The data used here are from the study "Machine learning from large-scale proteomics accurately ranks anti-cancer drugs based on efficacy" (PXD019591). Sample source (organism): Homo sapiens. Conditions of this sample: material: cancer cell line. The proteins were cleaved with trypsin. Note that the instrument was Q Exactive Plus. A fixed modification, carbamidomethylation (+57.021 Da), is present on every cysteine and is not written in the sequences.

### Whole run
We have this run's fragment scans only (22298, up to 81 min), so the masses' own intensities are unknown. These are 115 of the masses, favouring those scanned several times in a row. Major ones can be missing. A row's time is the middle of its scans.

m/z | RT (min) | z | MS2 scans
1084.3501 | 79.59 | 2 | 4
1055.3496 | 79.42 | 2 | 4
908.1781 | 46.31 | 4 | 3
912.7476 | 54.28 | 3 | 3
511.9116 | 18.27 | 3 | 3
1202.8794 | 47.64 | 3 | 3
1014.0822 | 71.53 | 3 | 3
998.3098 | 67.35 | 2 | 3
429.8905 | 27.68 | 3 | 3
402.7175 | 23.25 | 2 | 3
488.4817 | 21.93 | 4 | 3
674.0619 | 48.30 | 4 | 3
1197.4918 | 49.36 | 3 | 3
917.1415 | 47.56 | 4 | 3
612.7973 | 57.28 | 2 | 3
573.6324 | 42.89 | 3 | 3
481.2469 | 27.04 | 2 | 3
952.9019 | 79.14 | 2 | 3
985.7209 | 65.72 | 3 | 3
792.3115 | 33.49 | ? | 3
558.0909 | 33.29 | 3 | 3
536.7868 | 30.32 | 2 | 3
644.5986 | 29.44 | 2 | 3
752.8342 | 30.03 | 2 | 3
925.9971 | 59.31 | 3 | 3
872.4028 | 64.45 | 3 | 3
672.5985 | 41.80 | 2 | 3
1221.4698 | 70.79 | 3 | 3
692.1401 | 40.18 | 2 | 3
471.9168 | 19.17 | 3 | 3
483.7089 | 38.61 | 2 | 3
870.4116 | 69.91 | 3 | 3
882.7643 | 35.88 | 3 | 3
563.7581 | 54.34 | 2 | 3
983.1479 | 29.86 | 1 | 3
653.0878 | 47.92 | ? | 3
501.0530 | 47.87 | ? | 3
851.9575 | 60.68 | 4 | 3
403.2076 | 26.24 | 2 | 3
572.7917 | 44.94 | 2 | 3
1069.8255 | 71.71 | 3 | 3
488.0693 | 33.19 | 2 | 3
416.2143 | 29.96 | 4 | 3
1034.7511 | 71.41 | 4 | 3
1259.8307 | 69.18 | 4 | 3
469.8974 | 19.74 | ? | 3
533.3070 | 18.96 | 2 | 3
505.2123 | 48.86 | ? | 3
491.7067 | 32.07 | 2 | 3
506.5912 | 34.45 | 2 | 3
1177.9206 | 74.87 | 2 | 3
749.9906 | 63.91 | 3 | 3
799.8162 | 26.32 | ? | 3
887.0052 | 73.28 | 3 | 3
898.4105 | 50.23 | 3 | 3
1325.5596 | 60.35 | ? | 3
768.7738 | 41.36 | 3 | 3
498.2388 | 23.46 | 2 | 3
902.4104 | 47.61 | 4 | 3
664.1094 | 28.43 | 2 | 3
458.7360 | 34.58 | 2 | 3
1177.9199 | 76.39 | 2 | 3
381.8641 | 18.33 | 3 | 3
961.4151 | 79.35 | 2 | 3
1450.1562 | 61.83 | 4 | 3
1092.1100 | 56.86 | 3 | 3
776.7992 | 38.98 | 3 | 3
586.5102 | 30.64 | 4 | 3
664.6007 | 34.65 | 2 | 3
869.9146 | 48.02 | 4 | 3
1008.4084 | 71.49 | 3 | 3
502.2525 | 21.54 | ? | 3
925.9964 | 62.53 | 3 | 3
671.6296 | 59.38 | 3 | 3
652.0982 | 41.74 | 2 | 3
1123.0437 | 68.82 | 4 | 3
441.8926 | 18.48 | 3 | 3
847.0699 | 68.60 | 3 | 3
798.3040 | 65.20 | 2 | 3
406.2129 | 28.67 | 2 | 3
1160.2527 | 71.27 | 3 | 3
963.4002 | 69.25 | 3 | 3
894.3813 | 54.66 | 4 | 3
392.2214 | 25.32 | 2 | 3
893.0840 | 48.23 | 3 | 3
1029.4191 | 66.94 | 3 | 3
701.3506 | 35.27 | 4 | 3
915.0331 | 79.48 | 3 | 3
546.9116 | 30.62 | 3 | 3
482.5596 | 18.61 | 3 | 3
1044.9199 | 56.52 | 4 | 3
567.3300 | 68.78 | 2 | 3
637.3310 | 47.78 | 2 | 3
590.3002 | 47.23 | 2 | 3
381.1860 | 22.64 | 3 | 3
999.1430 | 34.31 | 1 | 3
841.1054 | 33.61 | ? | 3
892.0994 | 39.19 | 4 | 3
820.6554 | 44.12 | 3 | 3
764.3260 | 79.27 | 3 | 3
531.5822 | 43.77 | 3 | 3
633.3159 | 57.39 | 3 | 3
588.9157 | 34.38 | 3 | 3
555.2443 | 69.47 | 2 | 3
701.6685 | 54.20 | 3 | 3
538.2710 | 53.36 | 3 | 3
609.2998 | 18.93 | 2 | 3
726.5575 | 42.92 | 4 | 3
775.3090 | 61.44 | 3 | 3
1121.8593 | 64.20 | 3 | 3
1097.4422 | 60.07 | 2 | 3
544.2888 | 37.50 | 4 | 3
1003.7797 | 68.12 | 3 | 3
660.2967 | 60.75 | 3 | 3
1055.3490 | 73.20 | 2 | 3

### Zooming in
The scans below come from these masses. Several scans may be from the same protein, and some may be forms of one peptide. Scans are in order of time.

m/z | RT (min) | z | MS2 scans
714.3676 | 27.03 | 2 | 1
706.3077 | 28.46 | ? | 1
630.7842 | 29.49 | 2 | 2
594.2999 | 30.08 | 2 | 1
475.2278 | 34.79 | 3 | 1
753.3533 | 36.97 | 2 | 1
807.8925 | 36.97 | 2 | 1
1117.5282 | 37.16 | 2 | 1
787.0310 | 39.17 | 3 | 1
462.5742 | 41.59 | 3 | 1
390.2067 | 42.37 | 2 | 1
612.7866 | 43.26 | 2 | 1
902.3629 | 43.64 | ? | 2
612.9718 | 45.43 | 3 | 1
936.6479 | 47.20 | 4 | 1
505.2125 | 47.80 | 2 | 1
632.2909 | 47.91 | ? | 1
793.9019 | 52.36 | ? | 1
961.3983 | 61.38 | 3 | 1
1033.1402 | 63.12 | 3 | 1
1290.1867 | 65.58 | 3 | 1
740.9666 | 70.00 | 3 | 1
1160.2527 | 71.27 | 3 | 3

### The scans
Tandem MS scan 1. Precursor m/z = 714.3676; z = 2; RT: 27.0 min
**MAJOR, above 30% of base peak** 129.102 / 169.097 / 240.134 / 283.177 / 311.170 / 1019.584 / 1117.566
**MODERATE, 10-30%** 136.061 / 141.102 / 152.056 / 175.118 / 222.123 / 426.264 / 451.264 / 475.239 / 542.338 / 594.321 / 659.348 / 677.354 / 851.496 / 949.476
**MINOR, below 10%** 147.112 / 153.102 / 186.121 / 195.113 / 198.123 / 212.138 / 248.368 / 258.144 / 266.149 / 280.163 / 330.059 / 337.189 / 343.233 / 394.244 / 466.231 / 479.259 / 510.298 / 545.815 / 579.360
Labelled peaks:
m/z 147.112: y1 +K
m/z 343.233: y3 +PV
m/z 949.476: y8
m/z 475.239: y8++
m/z 1117.566: y10 +PA
m/z 169.097: b2 +AP
m/z 240.134: b3 +A
m/z 311.170: b4 +A
m/z 479.259: b6 +PA
m/z 129.102: y1-H2O
m/z 851.496: y8-H3PO4
m/z 466.231: y8-H2O++
m/z 1019.584: y10-H3PO4
m/z 510.298: y10-H3PO4++
m/z 545.815: y11-H3PO4++
m/z 222.123: b3-H2O
m/z 141.102: a2
m/z 212.138: a3
m/z 283.177: a4
m/z 451.264: a6
m/z 258.144: internal-EK
m/z 266.149: internal-PAP
m/z 337.189: internal-PAAP
m/z 594.321: internal-PAPAEK
Suggested sequence: APAAPAPAEKT(+79.97)PVK
Match confidence: very strong
Could also be: none
Protein: Histone H1.4 (H1-4, P10412)

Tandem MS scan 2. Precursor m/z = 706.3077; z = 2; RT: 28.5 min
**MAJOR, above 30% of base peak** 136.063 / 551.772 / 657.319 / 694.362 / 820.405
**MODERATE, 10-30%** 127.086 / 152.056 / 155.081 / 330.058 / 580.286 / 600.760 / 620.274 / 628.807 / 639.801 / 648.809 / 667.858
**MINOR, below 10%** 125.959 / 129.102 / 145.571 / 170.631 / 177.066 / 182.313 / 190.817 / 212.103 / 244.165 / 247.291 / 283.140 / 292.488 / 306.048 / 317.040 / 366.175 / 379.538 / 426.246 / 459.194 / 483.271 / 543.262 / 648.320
Labelled peaks:
m/z 426.246: y4
m/z 483.271: y5 +G
m/z 694.362: y8 +PGG
m/z 600.760: y13++
m/z 155.081: b2 +GP
m/z 212.103: b3 +G
m/z 366.175: b5 +PG
m/z 580.286: y7-NH3
m/z 820.405: y10-H3PO4
m/z 551.772: y13-H3PO4++
m/z 628.807: y15-H3PO4++
m/z 620.274: b8-H3PO4
m/z 127.086: a2
m/z 657.319: precursor-H3PO4++
m/z 283.140: internal-PGQ
Suggested sequence: GPGPGQGS(+79.97)PGGGPGPR
Match confidence: very strong
Could also be: none
Protein: Probable tRNA (uracil-O(2)-)-methyltransferase (TRMT44, Q8IYL2)

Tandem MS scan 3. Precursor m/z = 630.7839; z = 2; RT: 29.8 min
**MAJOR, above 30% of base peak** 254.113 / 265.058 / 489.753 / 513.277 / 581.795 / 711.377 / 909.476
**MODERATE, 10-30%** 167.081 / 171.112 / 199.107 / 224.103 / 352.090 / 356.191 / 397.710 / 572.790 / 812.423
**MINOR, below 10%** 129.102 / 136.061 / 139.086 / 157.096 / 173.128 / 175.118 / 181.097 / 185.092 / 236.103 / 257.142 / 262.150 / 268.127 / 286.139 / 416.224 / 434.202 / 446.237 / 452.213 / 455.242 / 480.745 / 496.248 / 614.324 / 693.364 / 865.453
Labelled peaks:
m/z 175.118: y1 +R
m/z 262.150: y2 +S
m/z 416.224: y4 +GP
m/z 513.277: y5 +P
m/z 614.324: y6 +T
m/z 711.377: y7 +P
m/z 356.191: y7++
m/z 812.423: y8 +T
m/z 909.476: y9 +P
m/z 455.242: y9++
m/z 185.092: b2 +SP
m/z 352.090: b3 +S(+79.97)
m/z 496.248: y5-NH3
m/z 693.364: y7-H2O
m/z 397.710: y8-H2O++
m/z 446.237: y9-H2O++
m/z 489.753: y10-H3PO4++
m/z 167.081: b2-H2O
m/z 254.113: b3-H3PO4
m/z 452.213: b5-H3PO4
m/z 157.096: a2
m/z 581.795: precursor-H3PO4++
m/z 171.112: internal-PT-CO
m/z 181.097: internal-PT-H2O
m/z 199.107: internal-PT
m/z 265.058: internal-PS(+79.97)
Suggested sequence: SPS(+79.97)PTPTPGPSR
Match confidence: strong
Could also be: S(+79.97)PSPTPTPGPSR - very weak
Same sequence; the site is what is uncertain.
Protein: Histone H3-like centromeric protein A (CENPA, P49450)

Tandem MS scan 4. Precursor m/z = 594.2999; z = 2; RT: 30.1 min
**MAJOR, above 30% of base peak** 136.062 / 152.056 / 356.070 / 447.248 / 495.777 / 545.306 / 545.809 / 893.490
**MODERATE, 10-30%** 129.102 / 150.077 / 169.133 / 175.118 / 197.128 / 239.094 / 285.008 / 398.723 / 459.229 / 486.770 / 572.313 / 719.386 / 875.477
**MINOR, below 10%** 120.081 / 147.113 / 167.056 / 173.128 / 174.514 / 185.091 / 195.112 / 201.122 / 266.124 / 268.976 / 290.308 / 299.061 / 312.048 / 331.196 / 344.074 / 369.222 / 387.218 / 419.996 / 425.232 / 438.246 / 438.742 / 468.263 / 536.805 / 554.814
Labelled peaks: -
Suggested sequence: unassigned

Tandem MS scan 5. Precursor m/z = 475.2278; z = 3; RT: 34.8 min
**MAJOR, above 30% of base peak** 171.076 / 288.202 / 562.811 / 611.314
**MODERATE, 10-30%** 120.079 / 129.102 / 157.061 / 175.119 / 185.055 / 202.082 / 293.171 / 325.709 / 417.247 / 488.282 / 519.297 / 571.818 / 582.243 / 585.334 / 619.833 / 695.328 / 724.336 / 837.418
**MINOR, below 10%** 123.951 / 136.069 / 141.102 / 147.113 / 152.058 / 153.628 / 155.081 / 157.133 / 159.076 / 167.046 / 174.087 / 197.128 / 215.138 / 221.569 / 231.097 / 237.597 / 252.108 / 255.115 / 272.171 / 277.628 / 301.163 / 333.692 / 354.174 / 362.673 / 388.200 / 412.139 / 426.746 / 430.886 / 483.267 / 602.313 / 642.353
Labelled peaks:
m/z 175.119: y1 +R
m/z 288.202: y2 +L
m/z 417.247: y3 +E
m/z 488.282: y4 +A
m/z 585.334: y5 +P
m/z 293.171: y5++
m/z 642.353: y6 +G
m/z 202.082: b2 +SN
m/z 519.297: y10-H3PO4++
m/z 562.811: y11-H3PO4++
m/z 619.833: y12-H3PO4++
m/z 185.055: b2-NH3
m/z 174.087: a2
m/z 155.081: internal-GP
m/z 301.163: internal-SGR
Suggested sequence: SNSGRLS(+79.97)GPAELR
Match confidence: strong
Could also be: none
Protein: Melanoma inhibitory activity protein 2 (MIA2, Q96PC5)

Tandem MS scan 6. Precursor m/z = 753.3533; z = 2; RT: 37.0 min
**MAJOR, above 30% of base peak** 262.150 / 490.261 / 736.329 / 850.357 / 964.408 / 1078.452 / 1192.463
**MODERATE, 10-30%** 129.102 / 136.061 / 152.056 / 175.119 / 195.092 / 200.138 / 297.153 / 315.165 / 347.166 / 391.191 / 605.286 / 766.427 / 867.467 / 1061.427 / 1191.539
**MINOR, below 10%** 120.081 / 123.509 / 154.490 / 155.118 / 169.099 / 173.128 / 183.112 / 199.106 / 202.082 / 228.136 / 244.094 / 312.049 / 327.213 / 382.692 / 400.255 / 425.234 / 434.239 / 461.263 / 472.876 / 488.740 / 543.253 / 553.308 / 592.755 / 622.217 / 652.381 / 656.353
Labelled peaks:
m/z 175.119: y1 +R
m/z 262.150: y2 +S
m/z 391.191: y3 +E
m/z 490.261: y4 +V
m/z 605.286: y5 +D
m/z 736.329: y6 +M
m/z 850.357: y7 +N
m/z 964.408: y8 +N
m/z 1078.452: y9 +N
m/z 1191.539: y10 +L
m/z 315.165: b3 +LSN
m/z 1061.427: y9-NH3
m/z 183.112: b2-H2O
m/z 297.153: b3-H2O
m/z 173.128: a2
m/z 202.082: internal-SN
Suggested sequence: LSNLNNNMDVESR
Match confidence: very strong
Could also be: none
Protein: Protein transport protein Sec16A (SEC16A, O15027)

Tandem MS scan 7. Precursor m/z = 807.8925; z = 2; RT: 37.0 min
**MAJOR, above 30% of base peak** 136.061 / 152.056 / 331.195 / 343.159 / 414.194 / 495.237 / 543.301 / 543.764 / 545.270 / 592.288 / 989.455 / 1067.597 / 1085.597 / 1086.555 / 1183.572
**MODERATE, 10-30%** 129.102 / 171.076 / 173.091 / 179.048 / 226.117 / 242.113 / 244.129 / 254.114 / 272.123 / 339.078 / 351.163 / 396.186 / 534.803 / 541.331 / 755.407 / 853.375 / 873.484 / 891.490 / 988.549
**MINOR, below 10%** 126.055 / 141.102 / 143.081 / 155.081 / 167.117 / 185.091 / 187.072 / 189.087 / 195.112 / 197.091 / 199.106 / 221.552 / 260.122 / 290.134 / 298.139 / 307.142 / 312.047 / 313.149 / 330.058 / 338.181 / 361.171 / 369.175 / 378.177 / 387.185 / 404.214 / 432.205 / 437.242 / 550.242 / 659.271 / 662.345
Labelled peaks:
m/z 331.195: y3 +PSK
m/z 541.331: y5 +PL
m/z 989.455: y9
m/z 495.237: y9++
m/z 543.764: y10++ +P
m/z 1183.572: y11 +P
m/z 592.288: y11++
m/z 189.087: b2 +TS
m/z 290.134: b3 +T
m/z 361.171: b4 +A
m/z 432.205: b5 +A
m/z 129.102: y1-H2O
m/z 891.490: y9-H3PO4
m/z 988.549: y10-H3PO4
m/z 1085.597: y11-H3PO4
m/z 543.301: y11-H3PO4++
m/z 171.076: b2-H2O
m/z 272.123: b3-H2O
m/z 343.159: b4-H2O
m/z 414.194: b5-H2O
m/z 404.214: a5
m/z 143.081: internal-AA
m/z 155.081: internal-TA-H2O
m/z 167.117: internal-PP-CO
m/z 173.091: internal-TA
m/z 185.091: internal-PS
m/z 195.112: internal-PP
m/z 226.117: internal-TAA-H2O
m/z 242.113: internal-STA-H2O
m/z 244.129: internal-TAA
m/z 260.122: internal-STA
Suggested sequence: TSTAAPPPPSS(+79.97)PLPSK
Match confidence: moderate
Could also be: TSTAAPPPPS(+79.97)SPLPSK - very weak
Same sequence; the site is what is uncertain.
Protein: Ubiquitin-associated protein 2-like (UBAP2L, Q14157)

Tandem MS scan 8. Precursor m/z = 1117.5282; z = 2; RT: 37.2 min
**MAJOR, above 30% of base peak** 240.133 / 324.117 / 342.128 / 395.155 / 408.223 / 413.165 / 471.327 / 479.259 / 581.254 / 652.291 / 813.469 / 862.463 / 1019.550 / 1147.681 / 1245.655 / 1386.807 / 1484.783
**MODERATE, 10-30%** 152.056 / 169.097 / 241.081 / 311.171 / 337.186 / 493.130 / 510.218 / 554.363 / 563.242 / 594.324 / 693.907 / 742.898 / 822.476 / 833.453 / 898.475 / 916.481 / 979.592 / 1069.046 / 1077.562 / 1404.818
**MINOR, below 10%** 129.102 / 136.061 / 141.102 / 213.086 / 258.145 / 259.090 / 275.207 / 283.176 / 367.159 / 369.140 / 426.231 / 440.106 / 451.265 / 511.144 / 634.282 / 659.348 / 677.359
Labelled peaks:
m/z 275.207: y2 +KK
m/z 471.327: y4 +PV
m/z 1077.562: y9
m/z 1245.655: y11 +PA
m/z 1484.783: y14 +PAA
m/z 742.898: y14++
m/z 862.463: y17++ +PAA
m/z 259.090: b2 +(+42.01)-SE
m/z 440.106: b3 +T(+79.97)
m/z 511.144: b4 +A
m/z 129.102: y1-H2O
m/z 554.363: y5-H3PO4
m/z 979.592: y9-H3PO4
m/z 1147.681: y11-H3PO4
m/z 1386.807: y14-H3PO4
m/z 693.907: y14-H3PO4++
m/z 813.469: y17-H3PO4++
m/z 241.081: b2-H2O
m/z 342.128: b3-H3PO4
m/z 413.165: b4-H3PO4
m/z 493.130: b4-H2O
m/z 510.218: b5-H3PO4
m/z 581.254: b6-H3PO4
m/z 652.291: b7-H3PO4
m/z 141.102: internal-AP-CO
m/z 169.097: internal-AP
m/z 240.133: internal-APA
m/z 258.145: internal-EK
m/z 311.171: internal-APAA
m/z 337.186: internal-PAAP
m/z 408.223: internal-PAAPA
m/z 426.231: internal-PAEK
m/z 479.259: internal-PAAPAA
m/z 594.324: internal-PAPAEK
Suggested sequence: (+42.01)-SET(+79.97)APAAPAAPAPAEKT(+79.97)PVKK
Match confidence: weak
Could also be: (+42.01)-S(+79.97)ETAPAAPAAPAPAEKT(+79.97)PVKK - weak
Same sequence; the site is what is uncertain.
Protein: Histone H1.4 (H1-4, P10412)

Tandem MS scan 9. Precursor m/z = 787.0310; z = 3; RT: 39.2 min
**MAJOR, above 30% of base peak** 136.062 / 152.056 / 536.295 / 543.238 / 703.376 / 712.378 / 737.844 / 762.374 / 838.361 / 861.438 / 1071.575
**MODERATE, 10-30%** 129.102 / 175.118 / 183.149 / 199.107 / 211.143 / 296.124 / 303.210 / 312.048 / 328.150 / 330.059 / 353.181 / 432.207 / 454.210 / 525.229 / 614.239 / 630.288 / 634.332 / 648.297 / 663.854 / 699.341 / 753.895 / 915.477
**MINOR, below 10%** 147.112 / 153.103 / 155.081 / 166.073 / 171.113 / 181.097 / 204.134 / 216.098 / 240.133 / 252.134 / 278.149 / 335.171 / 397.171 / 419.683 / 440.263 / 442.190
Labelled peaks:
m/z 175.118: y1 +R
m/z 303.210: y2 +K
m/z 762.374: y6
m/z 861.438: y7 +V
m/z 1071.575: y9 +PL
m/z 536.295: y9++
m/z 663.854: y12++ +PGT
m/z 712.378: y13++ +P
m/z 199.107: b2 +TP
m/z 328.150: b3 +E
m/z 543.238: b5 +SQ
m/z 703.376: y13-H2O++
m/z 753.895: y14-H3PO4++
m/z 181.097: b2-H2O
m/z 397.171: b4-H2O
m/z 525.229: b5-H2O
m/z 838.361: b8-H3PO4
m/z 171.113: a2
m/z 155.081: internal-PG
m/z 183.149: internal-PL-CO
m/z 211.143: internal-PL
m/z 216.098: internal-SQ
m/z 252.134: internal-PPG
m/z 353.181: internal-PPGT
m/z 442.190: internal-PESQ
Suggested sequence: TPESQPDT(+79.97)PPGTPLVSQDEKR
Match confidence: strong
Could also be: none
Protein: Bifunctional polynucleotide phosphatase/kinase (PNKP, Q96T60)

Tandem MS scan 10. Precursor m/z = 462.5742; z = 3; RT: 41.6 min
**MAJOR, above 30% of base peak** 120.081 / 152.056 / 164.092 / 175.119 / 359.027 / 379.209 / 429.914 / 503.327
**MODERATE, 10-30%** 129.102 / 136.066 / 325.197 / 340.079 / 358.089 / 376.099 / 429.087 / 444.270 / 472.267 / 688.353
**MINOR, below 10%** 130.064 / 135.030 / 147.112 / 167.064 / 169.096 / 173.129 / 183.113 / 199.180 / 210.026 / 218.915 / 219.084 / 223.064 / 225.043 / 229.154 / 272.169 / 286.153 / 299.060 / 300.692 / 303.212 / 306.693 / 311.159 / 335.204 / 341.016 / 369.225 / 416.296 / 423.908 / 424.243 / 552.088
Labelled peaks:
m/z 175.119: y1 +R
m/z 303.212: y2 +K
m/z 416.296: y3 +L
m/z 503.327: y4 +S
m/z 300.692: y5++ +P
m/z 325.197: b3 +RPA
m/z 472.267: b4 +F
m/z 335.204: y6-H3PO4++
m/z 688.353: b6-H3PO4
m/z 444.270: a4
m/z 429.914: precursor-H3PO4+++
m/z 120.081: imm. F
Suggested sequence: RPAFFS(+79.97)PSLKR
Match confidence: very strong
Could also be: none
Protein: Uncharacterized protein KIAA0930 (KIAA0930, Q6ICG6)

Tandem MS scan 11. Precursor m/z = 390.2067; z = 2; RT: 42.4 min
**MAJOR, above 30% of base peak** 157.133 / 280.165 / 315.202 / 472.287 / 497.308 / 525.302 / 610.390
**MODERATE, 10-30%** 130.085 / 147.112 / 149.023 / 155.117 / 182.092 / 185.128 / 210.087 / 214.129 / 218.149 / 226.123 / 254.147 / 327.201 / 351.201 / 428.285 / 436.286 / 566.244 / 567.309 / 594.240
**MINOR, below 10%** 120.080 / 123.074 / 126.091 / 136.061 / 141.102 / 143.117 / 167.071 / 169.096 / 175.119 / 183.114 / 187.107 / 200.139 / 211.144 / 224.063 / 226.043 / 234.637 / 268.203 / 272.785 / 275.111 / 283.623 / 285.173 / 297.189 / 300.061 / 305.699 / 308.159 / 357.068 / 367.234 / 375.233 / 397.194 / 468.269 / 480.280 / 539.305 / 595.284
Labelled peaks:
m/z 147.112: y1 +K
m/z 218.149: y2 +A
m/z 315.202: y3 +P
m/z 428.285: y4 +L
m/z 595.284: y5 +S(+79.97)
m/z 185.128: b2 +AL
m/z 130.085: y1-NH3
m/z 200.139: y2-H2O
m/z 297.189: y3-H2O
m/z 497.308: y5-H3PO4
m/z 610.390: y6-H3PO4
m/z 305.699: y6-H3PO4++
m/z 254.147: b3-H3PO4
m/z 367.234: b4-H3PO4
m/z 157.133: a2
m/z 141.102: internal-PA-CO
m/z 169.096: internal-PA
m/z 211.144: internal-LP
Suggested sequence: ALS(+79.97)LPAK
Match confidence: very strong
Could also be: none
Protein: Nucleolar and coiled-body phosphoprotein 1 (NOLC1, Q14978) (or a close relative)

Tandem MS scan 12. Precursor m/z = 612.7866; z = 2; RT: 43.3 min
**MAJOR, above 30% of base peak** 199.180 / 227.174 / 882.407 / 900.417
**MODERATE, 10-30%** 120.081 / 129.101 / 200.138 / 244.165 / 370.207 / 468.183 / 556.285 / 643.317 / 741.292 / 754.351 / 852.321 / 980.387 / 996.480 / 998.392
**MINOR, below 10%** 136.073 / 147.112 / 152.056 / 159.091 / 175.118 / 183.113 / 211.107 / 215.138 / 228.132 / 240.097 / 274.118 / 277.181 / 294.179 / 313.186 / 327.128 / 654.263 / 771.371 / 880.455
Labelled peaks:
m/z 147.112: y1 +K
m/z 244.165: y2 +P
m/z 468.183: y4 +GS(+79.97)
m/z 654.263: y5 +W
m/z 741.292: y6 +S
m/z 998.392: y8 +EQ
m/z 227.174: b2 +II
m/z 129.101: y1-H2O
m/z 313.186: y3-H3PO4
m/z 370.207: y4-H3PO4
m/z 556.285: y5-H3PO4
m/z 643.317: y6-H3PO4
m/z 771.371: y7-H3PO4
m/z 852.321: y7-NH3
m/z 900.417: y8-H3PO4
m/z 980.387: y8-H2O
m/z 199.180: a2
m/z 274.118: internal-SW
m/z 159.091: imm. W
Suggested sequence: IIEQSWGS(+79.97)PK
Match confidence: very strong
Could also be: none
Protein: 60 kDa heat shock protein, mitochondrial (HSPD1, P10809)

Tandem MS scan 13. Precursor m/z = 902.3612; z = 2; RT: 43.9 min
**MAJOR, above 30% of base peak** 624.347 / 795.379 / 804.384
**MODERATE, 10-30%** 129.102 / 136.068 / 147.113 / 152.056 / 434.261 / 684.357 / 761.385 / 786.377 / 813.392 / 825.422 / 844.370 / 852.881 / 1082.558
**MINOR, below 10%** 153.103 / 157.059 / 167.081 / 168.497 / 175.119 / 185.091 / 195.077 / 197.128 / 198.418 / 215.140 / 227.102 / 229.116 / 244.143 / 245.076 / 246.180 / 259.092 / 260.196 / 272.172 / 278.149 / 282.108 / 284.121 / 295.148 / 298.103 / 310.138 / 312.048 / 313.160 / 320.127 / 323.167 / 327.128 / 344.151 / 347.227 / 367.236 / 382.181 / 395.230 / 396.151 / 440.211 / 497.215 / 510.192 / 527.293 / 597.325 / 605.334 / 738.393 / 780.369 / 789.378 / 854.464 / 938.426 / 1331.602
Labelled peaks:
m/z 147.113: y1 +K
m/z 260.196: y2 +L
m/z 347.227: y3 +S
m/z 434.261: y4 +S
m/z 597.325: y5 +Y
m/z 684.357: y6 +S
m/z 854.464: y8 +GL
m/z 244.143: b2 +RS
m/z 129.102: y1-H2O
m/z 313.160: b3-H3PO4
Suggested sequence: RSS(+79.97)S(+79.97)DEQGLSYSSLK
Match confidence: moderate
Could also be: RS(+79.97)SS(+79.97)DEQGLSYSSLK - very weak
Same sequence; the site is what is uncertain.
Protein: Interleukin-1 receptor accessory protein (IL1RAP, Q9NPH3)

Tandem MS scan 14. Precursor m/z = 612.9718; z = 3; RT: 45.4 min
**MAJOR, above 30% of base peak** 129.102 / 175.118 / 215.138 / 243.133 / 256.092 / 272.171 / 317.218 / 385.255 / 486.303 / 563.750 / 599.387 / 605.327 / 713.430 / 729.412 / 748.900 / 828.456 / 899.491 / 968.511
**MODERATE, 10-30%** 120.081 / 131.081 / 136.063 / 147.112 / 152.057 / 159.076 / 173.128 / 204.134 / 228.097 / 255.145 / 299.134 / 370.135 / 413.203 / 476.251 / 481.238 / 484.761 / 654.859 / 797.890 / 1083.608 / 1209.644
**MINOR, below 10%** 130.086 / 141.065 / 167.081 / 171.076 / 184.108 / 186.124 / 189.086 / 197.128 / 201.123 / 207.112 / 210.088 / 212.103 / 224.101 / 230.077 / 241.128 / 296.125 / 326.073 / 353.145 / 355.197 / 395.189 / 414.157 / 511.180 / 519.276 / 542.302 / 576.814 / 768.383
Labelled peaks:
m/z 147.112: y1 +K
m/z 204.134: y2 +G
m/z 317.218: y3 +L
m/z 519.276: y5 +SD
m/z 729.412: y7 +PL
m/z 1083.608: y10 +PEK
m/z 542.302: y10++
m/z 797.890: y15++
m/z 243.133: b2 +LE
m/z 129.102: y1-H2O
m/z 130.086: y1-NH3
m/z 186.124: y2-H2O
m/z 576.814: y11-H3PO4++
m/z 1209.644: y12-H3PO4
m/z 605.327: y12-H3PO4++
m/z 654.859: y13-H3PO4++
m/z 748.900: y15-H3PO4++
m/z 413.203: b4-H2O
m/z 215.138: a2
m/z 355.197: internal-PEK
Suggested sequence: LESTVGS(+79.97)PEKPLSDLGK
Match confidence: very strong
Could also be: none
Protein: Histone acetyltransferase KAT8 (KAT8, Q9H7Z6)

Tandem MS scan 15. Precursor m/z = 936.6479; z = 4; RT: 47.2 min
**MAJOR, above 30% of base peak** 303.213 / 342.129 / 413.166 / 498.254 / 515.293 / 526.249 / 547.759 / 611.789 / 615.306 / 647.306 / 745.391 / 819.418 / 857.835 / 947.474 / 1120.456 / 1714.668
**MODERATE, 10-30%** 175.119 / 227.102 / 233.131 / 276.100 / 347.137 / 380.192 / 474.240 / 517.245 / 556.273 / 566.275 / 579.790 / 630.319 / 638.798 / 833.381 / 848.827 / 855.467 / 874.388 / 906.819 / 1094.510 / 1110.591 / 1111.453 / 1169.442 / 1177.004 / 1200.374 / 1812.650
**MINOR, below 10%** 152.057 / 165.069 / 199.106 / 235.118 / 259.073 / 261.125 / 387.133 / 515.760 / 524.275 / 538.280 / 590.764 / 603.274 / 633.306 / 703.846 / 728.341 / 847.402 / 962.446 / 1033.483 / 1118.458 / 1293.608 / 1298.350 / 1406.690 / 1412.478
Labelled peaks:
m/z 175.119: y1 +R
m/z 303.213: y2 +K
m/z 515.293: y4 +PD
m/z 630.319: y5 +D
m/z 874.388: y7 +ED
m/z 1118.458: y9 +ED
m/z 1812.650: y15
m/z 906.819: y15++
m/z 1169.442: y20++
m/z 261.125: b2 +M(+15.99)L
m/z 566.275: b5 +PHA
m/z 819.418: b8 +PGV
m/z 947.474: b9 +Q
m/z 474.240: b9++
m/z 1094.510: b10 +M(+15.99)
m/z 547.759: b10++
m/z 611.789: b11++ +Q
m/z 1293.608: b12 +A
m/z 647.306: b12++
m/z 1406.690: b13 +I
m/z 703.846: b13++
m/z 1714.668: y15-H3PO4
m/z 857.835: y15-H3PO4++
m/z 1120.456: y20-H3PO4++
m/z 1177.004: y21-H3PO4++
m/z 603.274: b11-NH3++
m/z 638.798: b12-NH3++
m/z 233.131: a2
m/z 538.280: a5
m/z 199.106: internal-PE-CO
m/z 227.102: internal-PE
m/z 235.118: internal-PH
m/z 276.100: internal-QM(+15.99)
m/z 342.129: internal-PED
m/z 347.137: internal-M(+15.99)QA
m/z 413.166: internal-PEDA
m/z 526.249: internal-PEDAI
Suggested sequence: M(+15.99)LPHAPGVQM(+15.99)QAIPEDAIPEES(+79.97)GDEDEDDPDKR
Match confidence: strong
Could also be: none
Protein: Histone deacetylase 1 (HDAC1, Q13547)

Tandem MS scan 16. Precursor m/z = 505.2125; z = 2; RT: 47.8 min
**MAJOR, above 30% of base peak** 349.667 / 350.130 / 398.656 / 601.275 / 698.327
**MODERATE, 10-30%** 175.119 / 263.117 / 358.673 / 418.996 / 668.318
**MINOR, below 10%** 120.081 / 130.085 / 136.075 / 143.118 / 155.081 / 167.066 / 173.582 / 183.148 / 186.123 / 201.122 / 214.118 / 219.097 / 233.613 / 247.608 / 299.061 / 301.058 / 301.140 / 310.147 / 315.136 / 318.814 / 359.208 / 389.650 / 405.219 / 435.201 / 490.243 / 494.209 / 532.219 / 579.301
Labelled peaks: -
Suggested sequence: no reliable match

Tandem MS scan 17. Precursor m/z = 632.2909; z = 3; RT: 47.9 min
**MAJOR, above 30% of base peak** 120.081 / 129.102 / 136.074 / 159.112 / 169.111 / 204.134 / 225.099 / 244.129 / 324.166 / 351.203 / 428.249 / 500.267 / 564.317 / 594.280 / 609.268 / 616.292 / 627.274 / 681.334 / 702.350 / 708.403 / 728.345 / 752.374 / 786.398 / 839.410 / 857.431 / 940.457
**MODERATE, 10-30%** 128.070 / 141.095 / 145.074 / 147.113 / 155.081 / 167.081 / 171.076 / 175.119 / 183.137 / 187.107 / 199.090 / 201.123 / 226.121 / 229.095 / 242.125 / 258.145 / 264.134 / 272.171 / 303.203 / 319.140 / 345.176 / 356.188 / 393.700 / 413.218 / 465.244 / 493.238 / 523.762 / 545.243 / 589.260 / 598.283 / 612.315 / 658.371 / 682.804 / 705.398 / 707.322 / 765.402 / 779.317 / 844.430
Labelled peaks:
m/z 147.113: y1 +K
m/z 204.134: y2 +G
m/z 351.203: y3 +F
m/z 465.244: y4 +N
m/z 612.315: y5 +F
m/z 779.317: y6 +S(+79.97)
m/z 345.176: b3 +KTD
m/z 616.292: b6 +PSS
m/z 786.398: b8 +LG
m/z 393.700: b8++
m/z 857.431: b9 +A
m/z 129.102: y1-H2O
m/z 187.107: y2-NH3
m/z 681.334: y6-H3PO4
m/z 752.374: y7-H3PO4
m/z 598.283: b6-H2O
m/z 356.188: b7-H2O++
m/z 258.145: internal-SLG
m/z 319.140: internal-NFG
m/z 120.081: imm. F
Suggested sequence: KTDPSSLGATSAS(+79.97)FNFGK
Match confidence: very strong
Could also be: none
Protein: Nuclear pore complex protein Nup50 (NUP50, Q9UKX7)

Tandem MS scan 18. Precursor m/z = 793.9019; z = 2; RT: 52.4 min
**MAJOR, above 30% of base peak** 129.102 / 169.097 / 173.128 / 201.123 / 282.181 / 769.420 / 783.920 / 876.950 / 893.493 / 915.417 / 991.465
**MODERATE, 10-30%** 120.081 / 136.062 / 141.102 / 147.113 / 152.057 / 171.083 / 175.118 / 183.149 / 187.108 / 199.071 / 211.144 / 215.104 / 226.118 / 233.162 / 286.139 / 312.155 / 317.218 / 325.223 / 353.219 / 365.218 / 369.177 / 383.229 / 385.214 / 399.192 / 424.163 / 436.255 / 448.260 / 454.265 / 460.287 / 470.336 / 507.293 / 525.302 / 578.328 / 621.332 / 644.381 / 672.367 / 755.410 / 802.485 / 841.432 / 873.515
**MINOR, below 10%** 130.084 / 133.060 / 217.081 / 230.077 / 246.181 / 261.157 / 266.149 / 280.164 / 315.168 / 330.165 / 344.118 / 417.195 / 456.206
Labelled peaks:
m/z 147.113: y1 +K
m/z 470.336: y4 +PLL
m/z 991.465: y8
m/z 169.097: b2 +AP
m/z 282.181: b3 +L
m/z 353.219: b4 +A
m/z 454.265: b5 +T
m/z 525.302: b6 +A
m/z 129.102: y1-H2O
m/z 130.084: y1-NH3
m/z 893.493: y8-H3PO4
m/z 436.255: b5-H2O
m/z 507.293: b6-H2O
m/z 578.328: b7-H2O
m/z 141.102: a2
m/z 325.223: a4
m/z 266.149: internal-APP
m/z 315.168: internal-ATAA
m/z 383.229: internal-PLAT
Suggested sequence: APLATAAPPCS(+79.97)PLLK
Match confidence: very strong
Could also be: none
Protein: CCAAT/enhancer-binding protein epsilon (CEBPE, Q15744)

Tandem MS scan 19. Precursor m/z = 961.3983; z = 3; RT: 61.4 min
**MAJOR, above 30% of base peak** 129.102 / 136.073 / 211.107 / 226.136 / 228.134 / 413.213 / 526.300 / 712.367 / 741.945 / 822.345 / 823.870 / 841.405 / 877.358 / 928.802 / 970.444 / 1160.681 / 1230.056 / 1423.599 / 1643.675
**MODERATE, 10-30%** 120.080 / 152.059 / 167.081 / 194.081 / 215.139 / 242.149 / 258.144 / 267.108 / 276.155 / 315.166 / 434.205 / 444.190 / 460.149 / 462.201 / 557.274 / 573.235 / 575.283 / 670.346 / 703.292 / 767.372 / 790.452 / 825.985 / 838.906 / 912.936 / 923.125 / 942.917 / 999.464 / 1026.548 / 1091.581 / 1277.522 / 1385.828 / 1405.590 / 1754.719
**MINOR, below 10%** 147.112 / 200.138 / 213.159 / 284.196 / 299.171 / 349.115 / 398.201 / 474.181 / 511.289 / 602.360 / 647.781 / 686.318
Labelled peaks:
m/z 147.112: y1 +K
m/z 276.155: y2 +E
m/z 413.213: y3 +H
m/z 526.300: y4 +I
m/z 712.367: y6 +GE
m/z 841.405: y7 +E
m/z 970.444: y8 +E
m/z 228.134: b2 +VQ
m/z 315.166: b3 +S
m/z 129.102: y1-H2O
m/z 258.144: y2-H2O
m/z 211.107: b2-NH3
m/z 200.138: a2
m/z 284.196: internal-GLI
m/z 299.171: internal-LQG
m/z 349.115: internal-SGM(+15.99)G
m/z 136.073: imm. Y
Suggested sequence: VQSGM(+15.99)GLILQGYES(+79.97)GS(+79.97)EEEGEIHEK
Match confidence: weak
Could also be: VQSGM(+15.99)GLILQGY(+79.97)ES(+79.97)GSEEEGEIHEK - very weak; VQSGM(+15.99)GLILQGY(+79.97)ESGS(+79.97)EEEGEIHEK - very weak
Same sequence; the site is what is uncertain.
Protein: Serine/threonine-protein kinase PRP4 homolog (PRP4K, Q13523)

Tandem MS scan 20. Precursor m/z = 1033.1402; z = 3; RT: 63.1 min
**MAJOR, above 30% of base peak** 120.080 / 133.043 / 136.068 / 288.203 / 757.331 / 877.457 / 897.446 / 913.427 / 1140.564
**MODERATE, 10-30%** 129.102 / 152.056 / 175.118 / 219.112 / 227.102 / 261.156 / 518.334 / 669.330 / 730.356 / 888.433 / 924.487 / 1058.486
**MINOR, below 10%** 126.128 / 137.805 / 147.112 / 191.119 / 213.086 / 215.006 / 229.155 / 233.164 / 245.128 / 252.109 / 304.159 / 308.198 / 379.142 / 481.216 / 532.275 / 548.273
Labelled peaks:
m/z 175.118: y1 +R
m/z 288.203: y2 +L
m/z 532.275: y4 +ED
m/z 669.330: y5 +H
m/z 924.487: y8 +GVV
m/z 1140.564: y10 +SE
m/z 219.112: b2 +AF
m/z 379.142: b3 +C
m/z 191.119: a2
m/z 120.080: imm. F
m/z 133.043: imm. C(cam)
Suggested sequence: AFCPFAS(+79.97)SQVALENANAVSEGVVHEDLR
Match confidence: weak
Could also be: AFCPFASS(+79.97)QVALENANAVSEGVVHEDLR - weak
Same sequence; the site is what is uncertain.
Protein: Nucleolar protein 56 (NOP56, O00567)

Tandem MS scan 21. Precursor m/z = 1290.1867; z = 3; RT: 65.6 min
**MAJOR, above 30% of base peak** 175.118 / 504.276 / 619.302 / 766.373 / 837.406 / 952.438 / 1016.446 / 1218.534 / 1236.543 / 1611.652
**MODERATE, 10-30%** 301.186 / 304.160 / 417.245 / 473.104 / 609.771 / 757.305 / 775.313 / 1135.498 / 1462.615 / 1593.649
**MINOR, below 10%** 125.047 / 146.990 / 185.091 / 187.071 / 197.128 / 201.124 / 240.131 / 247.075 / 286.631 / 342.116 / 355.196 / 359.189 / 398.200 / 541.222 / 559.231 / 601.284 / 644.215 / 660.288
Labelled peaks:
m/z 175.118: y1 +R
m/z 304.160: y2 +E
m/z 417.245: y3 +L
m/z 504.276: y4 +S
m/z 619.302: y5 +D
m/z 766.373: y6 +F
m/z 837.406: y7 +A
m/z 952.438: y8 +D
m/z 201.124: b2 +LS
m/z 559.231: b6
m/z 660.288: b7 +T
m/z 775.313: b8 +D
m/z 1016.446: b11 +LGA
m/z 601.284: y5-H2O
m/z 1135.498: y10-H3PO4
m/z 1236.543: y11-H3PO4
m/z 1611.652: y14-H3PO4
m/z 240.131: b3-H2O
m/z 541.222: b6-H2O
m/z 757.305: b8-H2O
m/z 185.091: internal-PS
m/z 187.071: internal-GE
m/z 247.075: internal-MD
Suggested sequence: LSGEGDTDLGALSNDGSDDGPSVMDETS(+79.97)NDAFDSLER
Match confidence: strong
Could also be: none
Protein: Zinc finger protein 609 (ZNF609, O15014)

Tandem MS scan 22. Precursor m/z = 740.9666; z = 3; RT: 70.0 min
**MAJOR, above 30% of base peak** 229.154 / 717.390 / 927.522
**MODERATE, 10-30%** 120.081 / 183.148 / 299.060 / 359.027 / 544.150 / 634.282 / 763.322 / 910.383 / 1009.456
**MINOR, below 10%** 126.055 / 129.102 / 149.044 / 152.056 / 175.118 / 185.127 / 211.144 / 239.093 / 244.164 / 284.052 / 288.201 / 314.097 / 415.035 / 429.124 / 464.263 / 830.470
Labelled peaks:
m/z 229.154: y2 +PI
m/z 634.282: b6
m/z 763.322: b7 +E
m/z 910.383: b8 +F
m/z 1009.456: b9 +V
m/z 211.144: y2-H2O
m/z 120.081: imm. F
Suggested sequence: KGGEFDEFVNDDT(+79.97)DDDLPI
Match confidence: strong
Could also be: none
Protein: RNA polymerase-associated protein CTR9 homolog (CTR9, Q6PD62)

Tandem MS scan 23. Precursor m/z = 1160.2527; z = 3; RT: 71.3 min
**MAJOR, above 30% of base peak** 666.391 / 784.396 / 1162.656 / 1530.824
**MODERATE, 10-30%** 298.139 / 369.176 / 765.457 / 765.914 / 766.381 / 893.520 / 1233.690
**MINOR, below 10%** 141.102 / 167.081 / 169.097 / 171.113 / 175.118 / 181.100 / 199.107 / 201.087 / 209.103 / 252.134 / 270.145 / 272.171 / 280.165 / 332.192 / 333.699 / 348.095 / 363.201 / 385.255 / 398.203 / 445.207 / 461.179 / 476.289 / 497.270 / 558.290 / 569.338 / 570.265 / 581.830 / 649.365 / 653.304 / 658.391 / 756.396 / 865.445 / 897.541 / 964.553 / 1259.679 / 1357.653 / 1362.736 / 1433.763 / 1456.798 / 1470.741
Labelled peaks:
m/z 175.118: y1 +R
m/z 272.171: y2 +P
m/z 385.255: y3 +L
m/z 569.338: y5 +PS
m/z 666.391: y6 +P
m/z 333.699: y6++
m/z 765.457: y7 +V
m/z 893.520: y8 +Q
m/z 964.553: y9 +A
m/z 1162.656: y11 +PT
m/z 581.830: y11++
m/z 1233.690: y12 +A
m/z 1362.736: y13 +E
m/z 1433.763: y14 +A
m/z 1530.824: y15 +P
m/z 765.914: y15++
m/z 209.103: b2 +HA
m/z 570.265: b5 +PTY
m/z 784.396: b7 +TI
m/z 1357.653: b12
m/z 1470.741: b13 +L
m/z 649.365: y6-NH3
m/z 653.304: b6-H2O
m/z 766.381: b7-H2O
m/z 1259.679: b12-H3PO4
m/z 756.396: a7
m/z 141.102: internal-AP-CO
m/z 169.097: internal-AP
m/z 171.113: internal-PT-CO
m/z 199.107: internal-PT
m/z 201.087: internal-AE
m/z 252.134: internal-APT-H2O
m/z 270.145: internal-APT
m/z 298.139: internal-PAE
m/z 369.176: internal-PAEA
m/z 398.203: internal-PTAQ
m/z 497.270: internal-PTAQV
Suggested sequence: HAPTYTIPLS(+79.97)PVLS(+79.97)PTLPAEAPTAQVPPSLPR
Match confidence: strong
Could also be: HAPTYTIPLS(+79.97)PVLSPT(+79.97)LPAEAPTAQVPPSLPR - very weak
Same sequence; the site is what is uncertain.
Protein: mRNA-decapping enzyme 1A (DCP1A, Q9NPI6)

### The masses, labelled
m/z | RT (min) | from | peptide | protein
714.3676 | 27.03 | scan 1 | APAAPAPAEKT(+79.97)PVK | H1-4
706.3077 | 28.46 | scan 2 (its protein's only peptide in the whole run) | GPGPGQGS(+79.97)PGGGPGPR | TRMT44 (rests on one peptide)
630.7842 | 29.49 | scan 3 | SPS(+79.97)PTPTPGPSR (site uncertain) | CENPA
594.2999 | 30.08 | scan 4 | unassigned | -
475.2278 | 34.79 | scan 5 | SNSGRLS(+79.97)GPAELR | MIA2
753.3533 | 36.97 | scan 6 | LSNLNNNMDVESR | SEC16A
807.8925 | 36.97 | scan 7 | TSTAAPPPPSS(+79.97)PLPSK (site uncertain) | UBAP2L
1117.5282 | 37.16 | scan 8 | (+42.01)-SET(+79.97)APAAPAAPAPAEKT(+79.97)PVKK (site uncertain) | H1-4
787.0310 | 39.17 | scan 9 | TPESQPDT(+79.97)PPGTPLVSQDEKR | PNKP
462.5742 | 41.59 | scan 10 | RPAFFS(+79.97)PSLKR | KIAA0930
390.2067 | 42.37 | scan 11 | ALS(+79.97)LPAK | NOLC1 (or a close relative)
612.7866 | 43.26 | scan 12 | IIEQSWGS(+79.97)PK | HSPD1
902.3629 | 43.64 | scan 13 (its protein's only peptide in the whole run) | RSS(+79.97)S(+79.97)DEQGLSYSSLK (site uncertain) | IL1RAP (rests on one peptide)
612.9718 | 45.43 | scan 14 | LESTVGS(+79.97)PEKPLSDLGK | KAT8
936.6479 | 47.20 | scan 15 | M(+15.99)LPHAPGVQM(+15.99)QAIPEDAIPEES(+79.97)GDEDEDDPDKR | HDAC1
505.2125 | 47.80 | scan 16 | unassigned | -
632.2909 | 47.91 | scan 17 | KTDPSSLGATSAS(+79.97)FNFGK | NUP50
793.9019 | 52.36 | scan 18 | APLATAAPPCS(+79.97)PLLK | CEBPE
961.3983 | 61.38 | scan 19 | VQSGM(+15.99)GLILQGYES(+79.97)GS(+79.97)EEEGEIHEK (site uncertain) | PRP4K
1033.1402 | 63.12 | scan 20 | AFCPFAS(+79.97)SQVALENANAVSEGVVHEDLR (site uncertain) | NOP56
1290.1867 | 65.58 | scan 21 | LSGEGDTDLGALSNDGSDDGPSVMDETS(+79.97)NDAFDSLER | ZNF609
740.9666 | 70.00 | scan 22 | KGGEFDEFVNDDT(+79.97)DDDLPI | CTR9
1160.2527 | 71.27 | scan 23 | HAPTYTIPLS(+79.97)PVLS(+79.97)PTLPAEAPTAQVPPSLPR (site uncertain) | DCP1A

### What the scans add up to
- Scans 1 and 8: 2 peptides of Histone H1.4 (H1-4, P10412). These scans cover residues 2-22 of its 219 residues.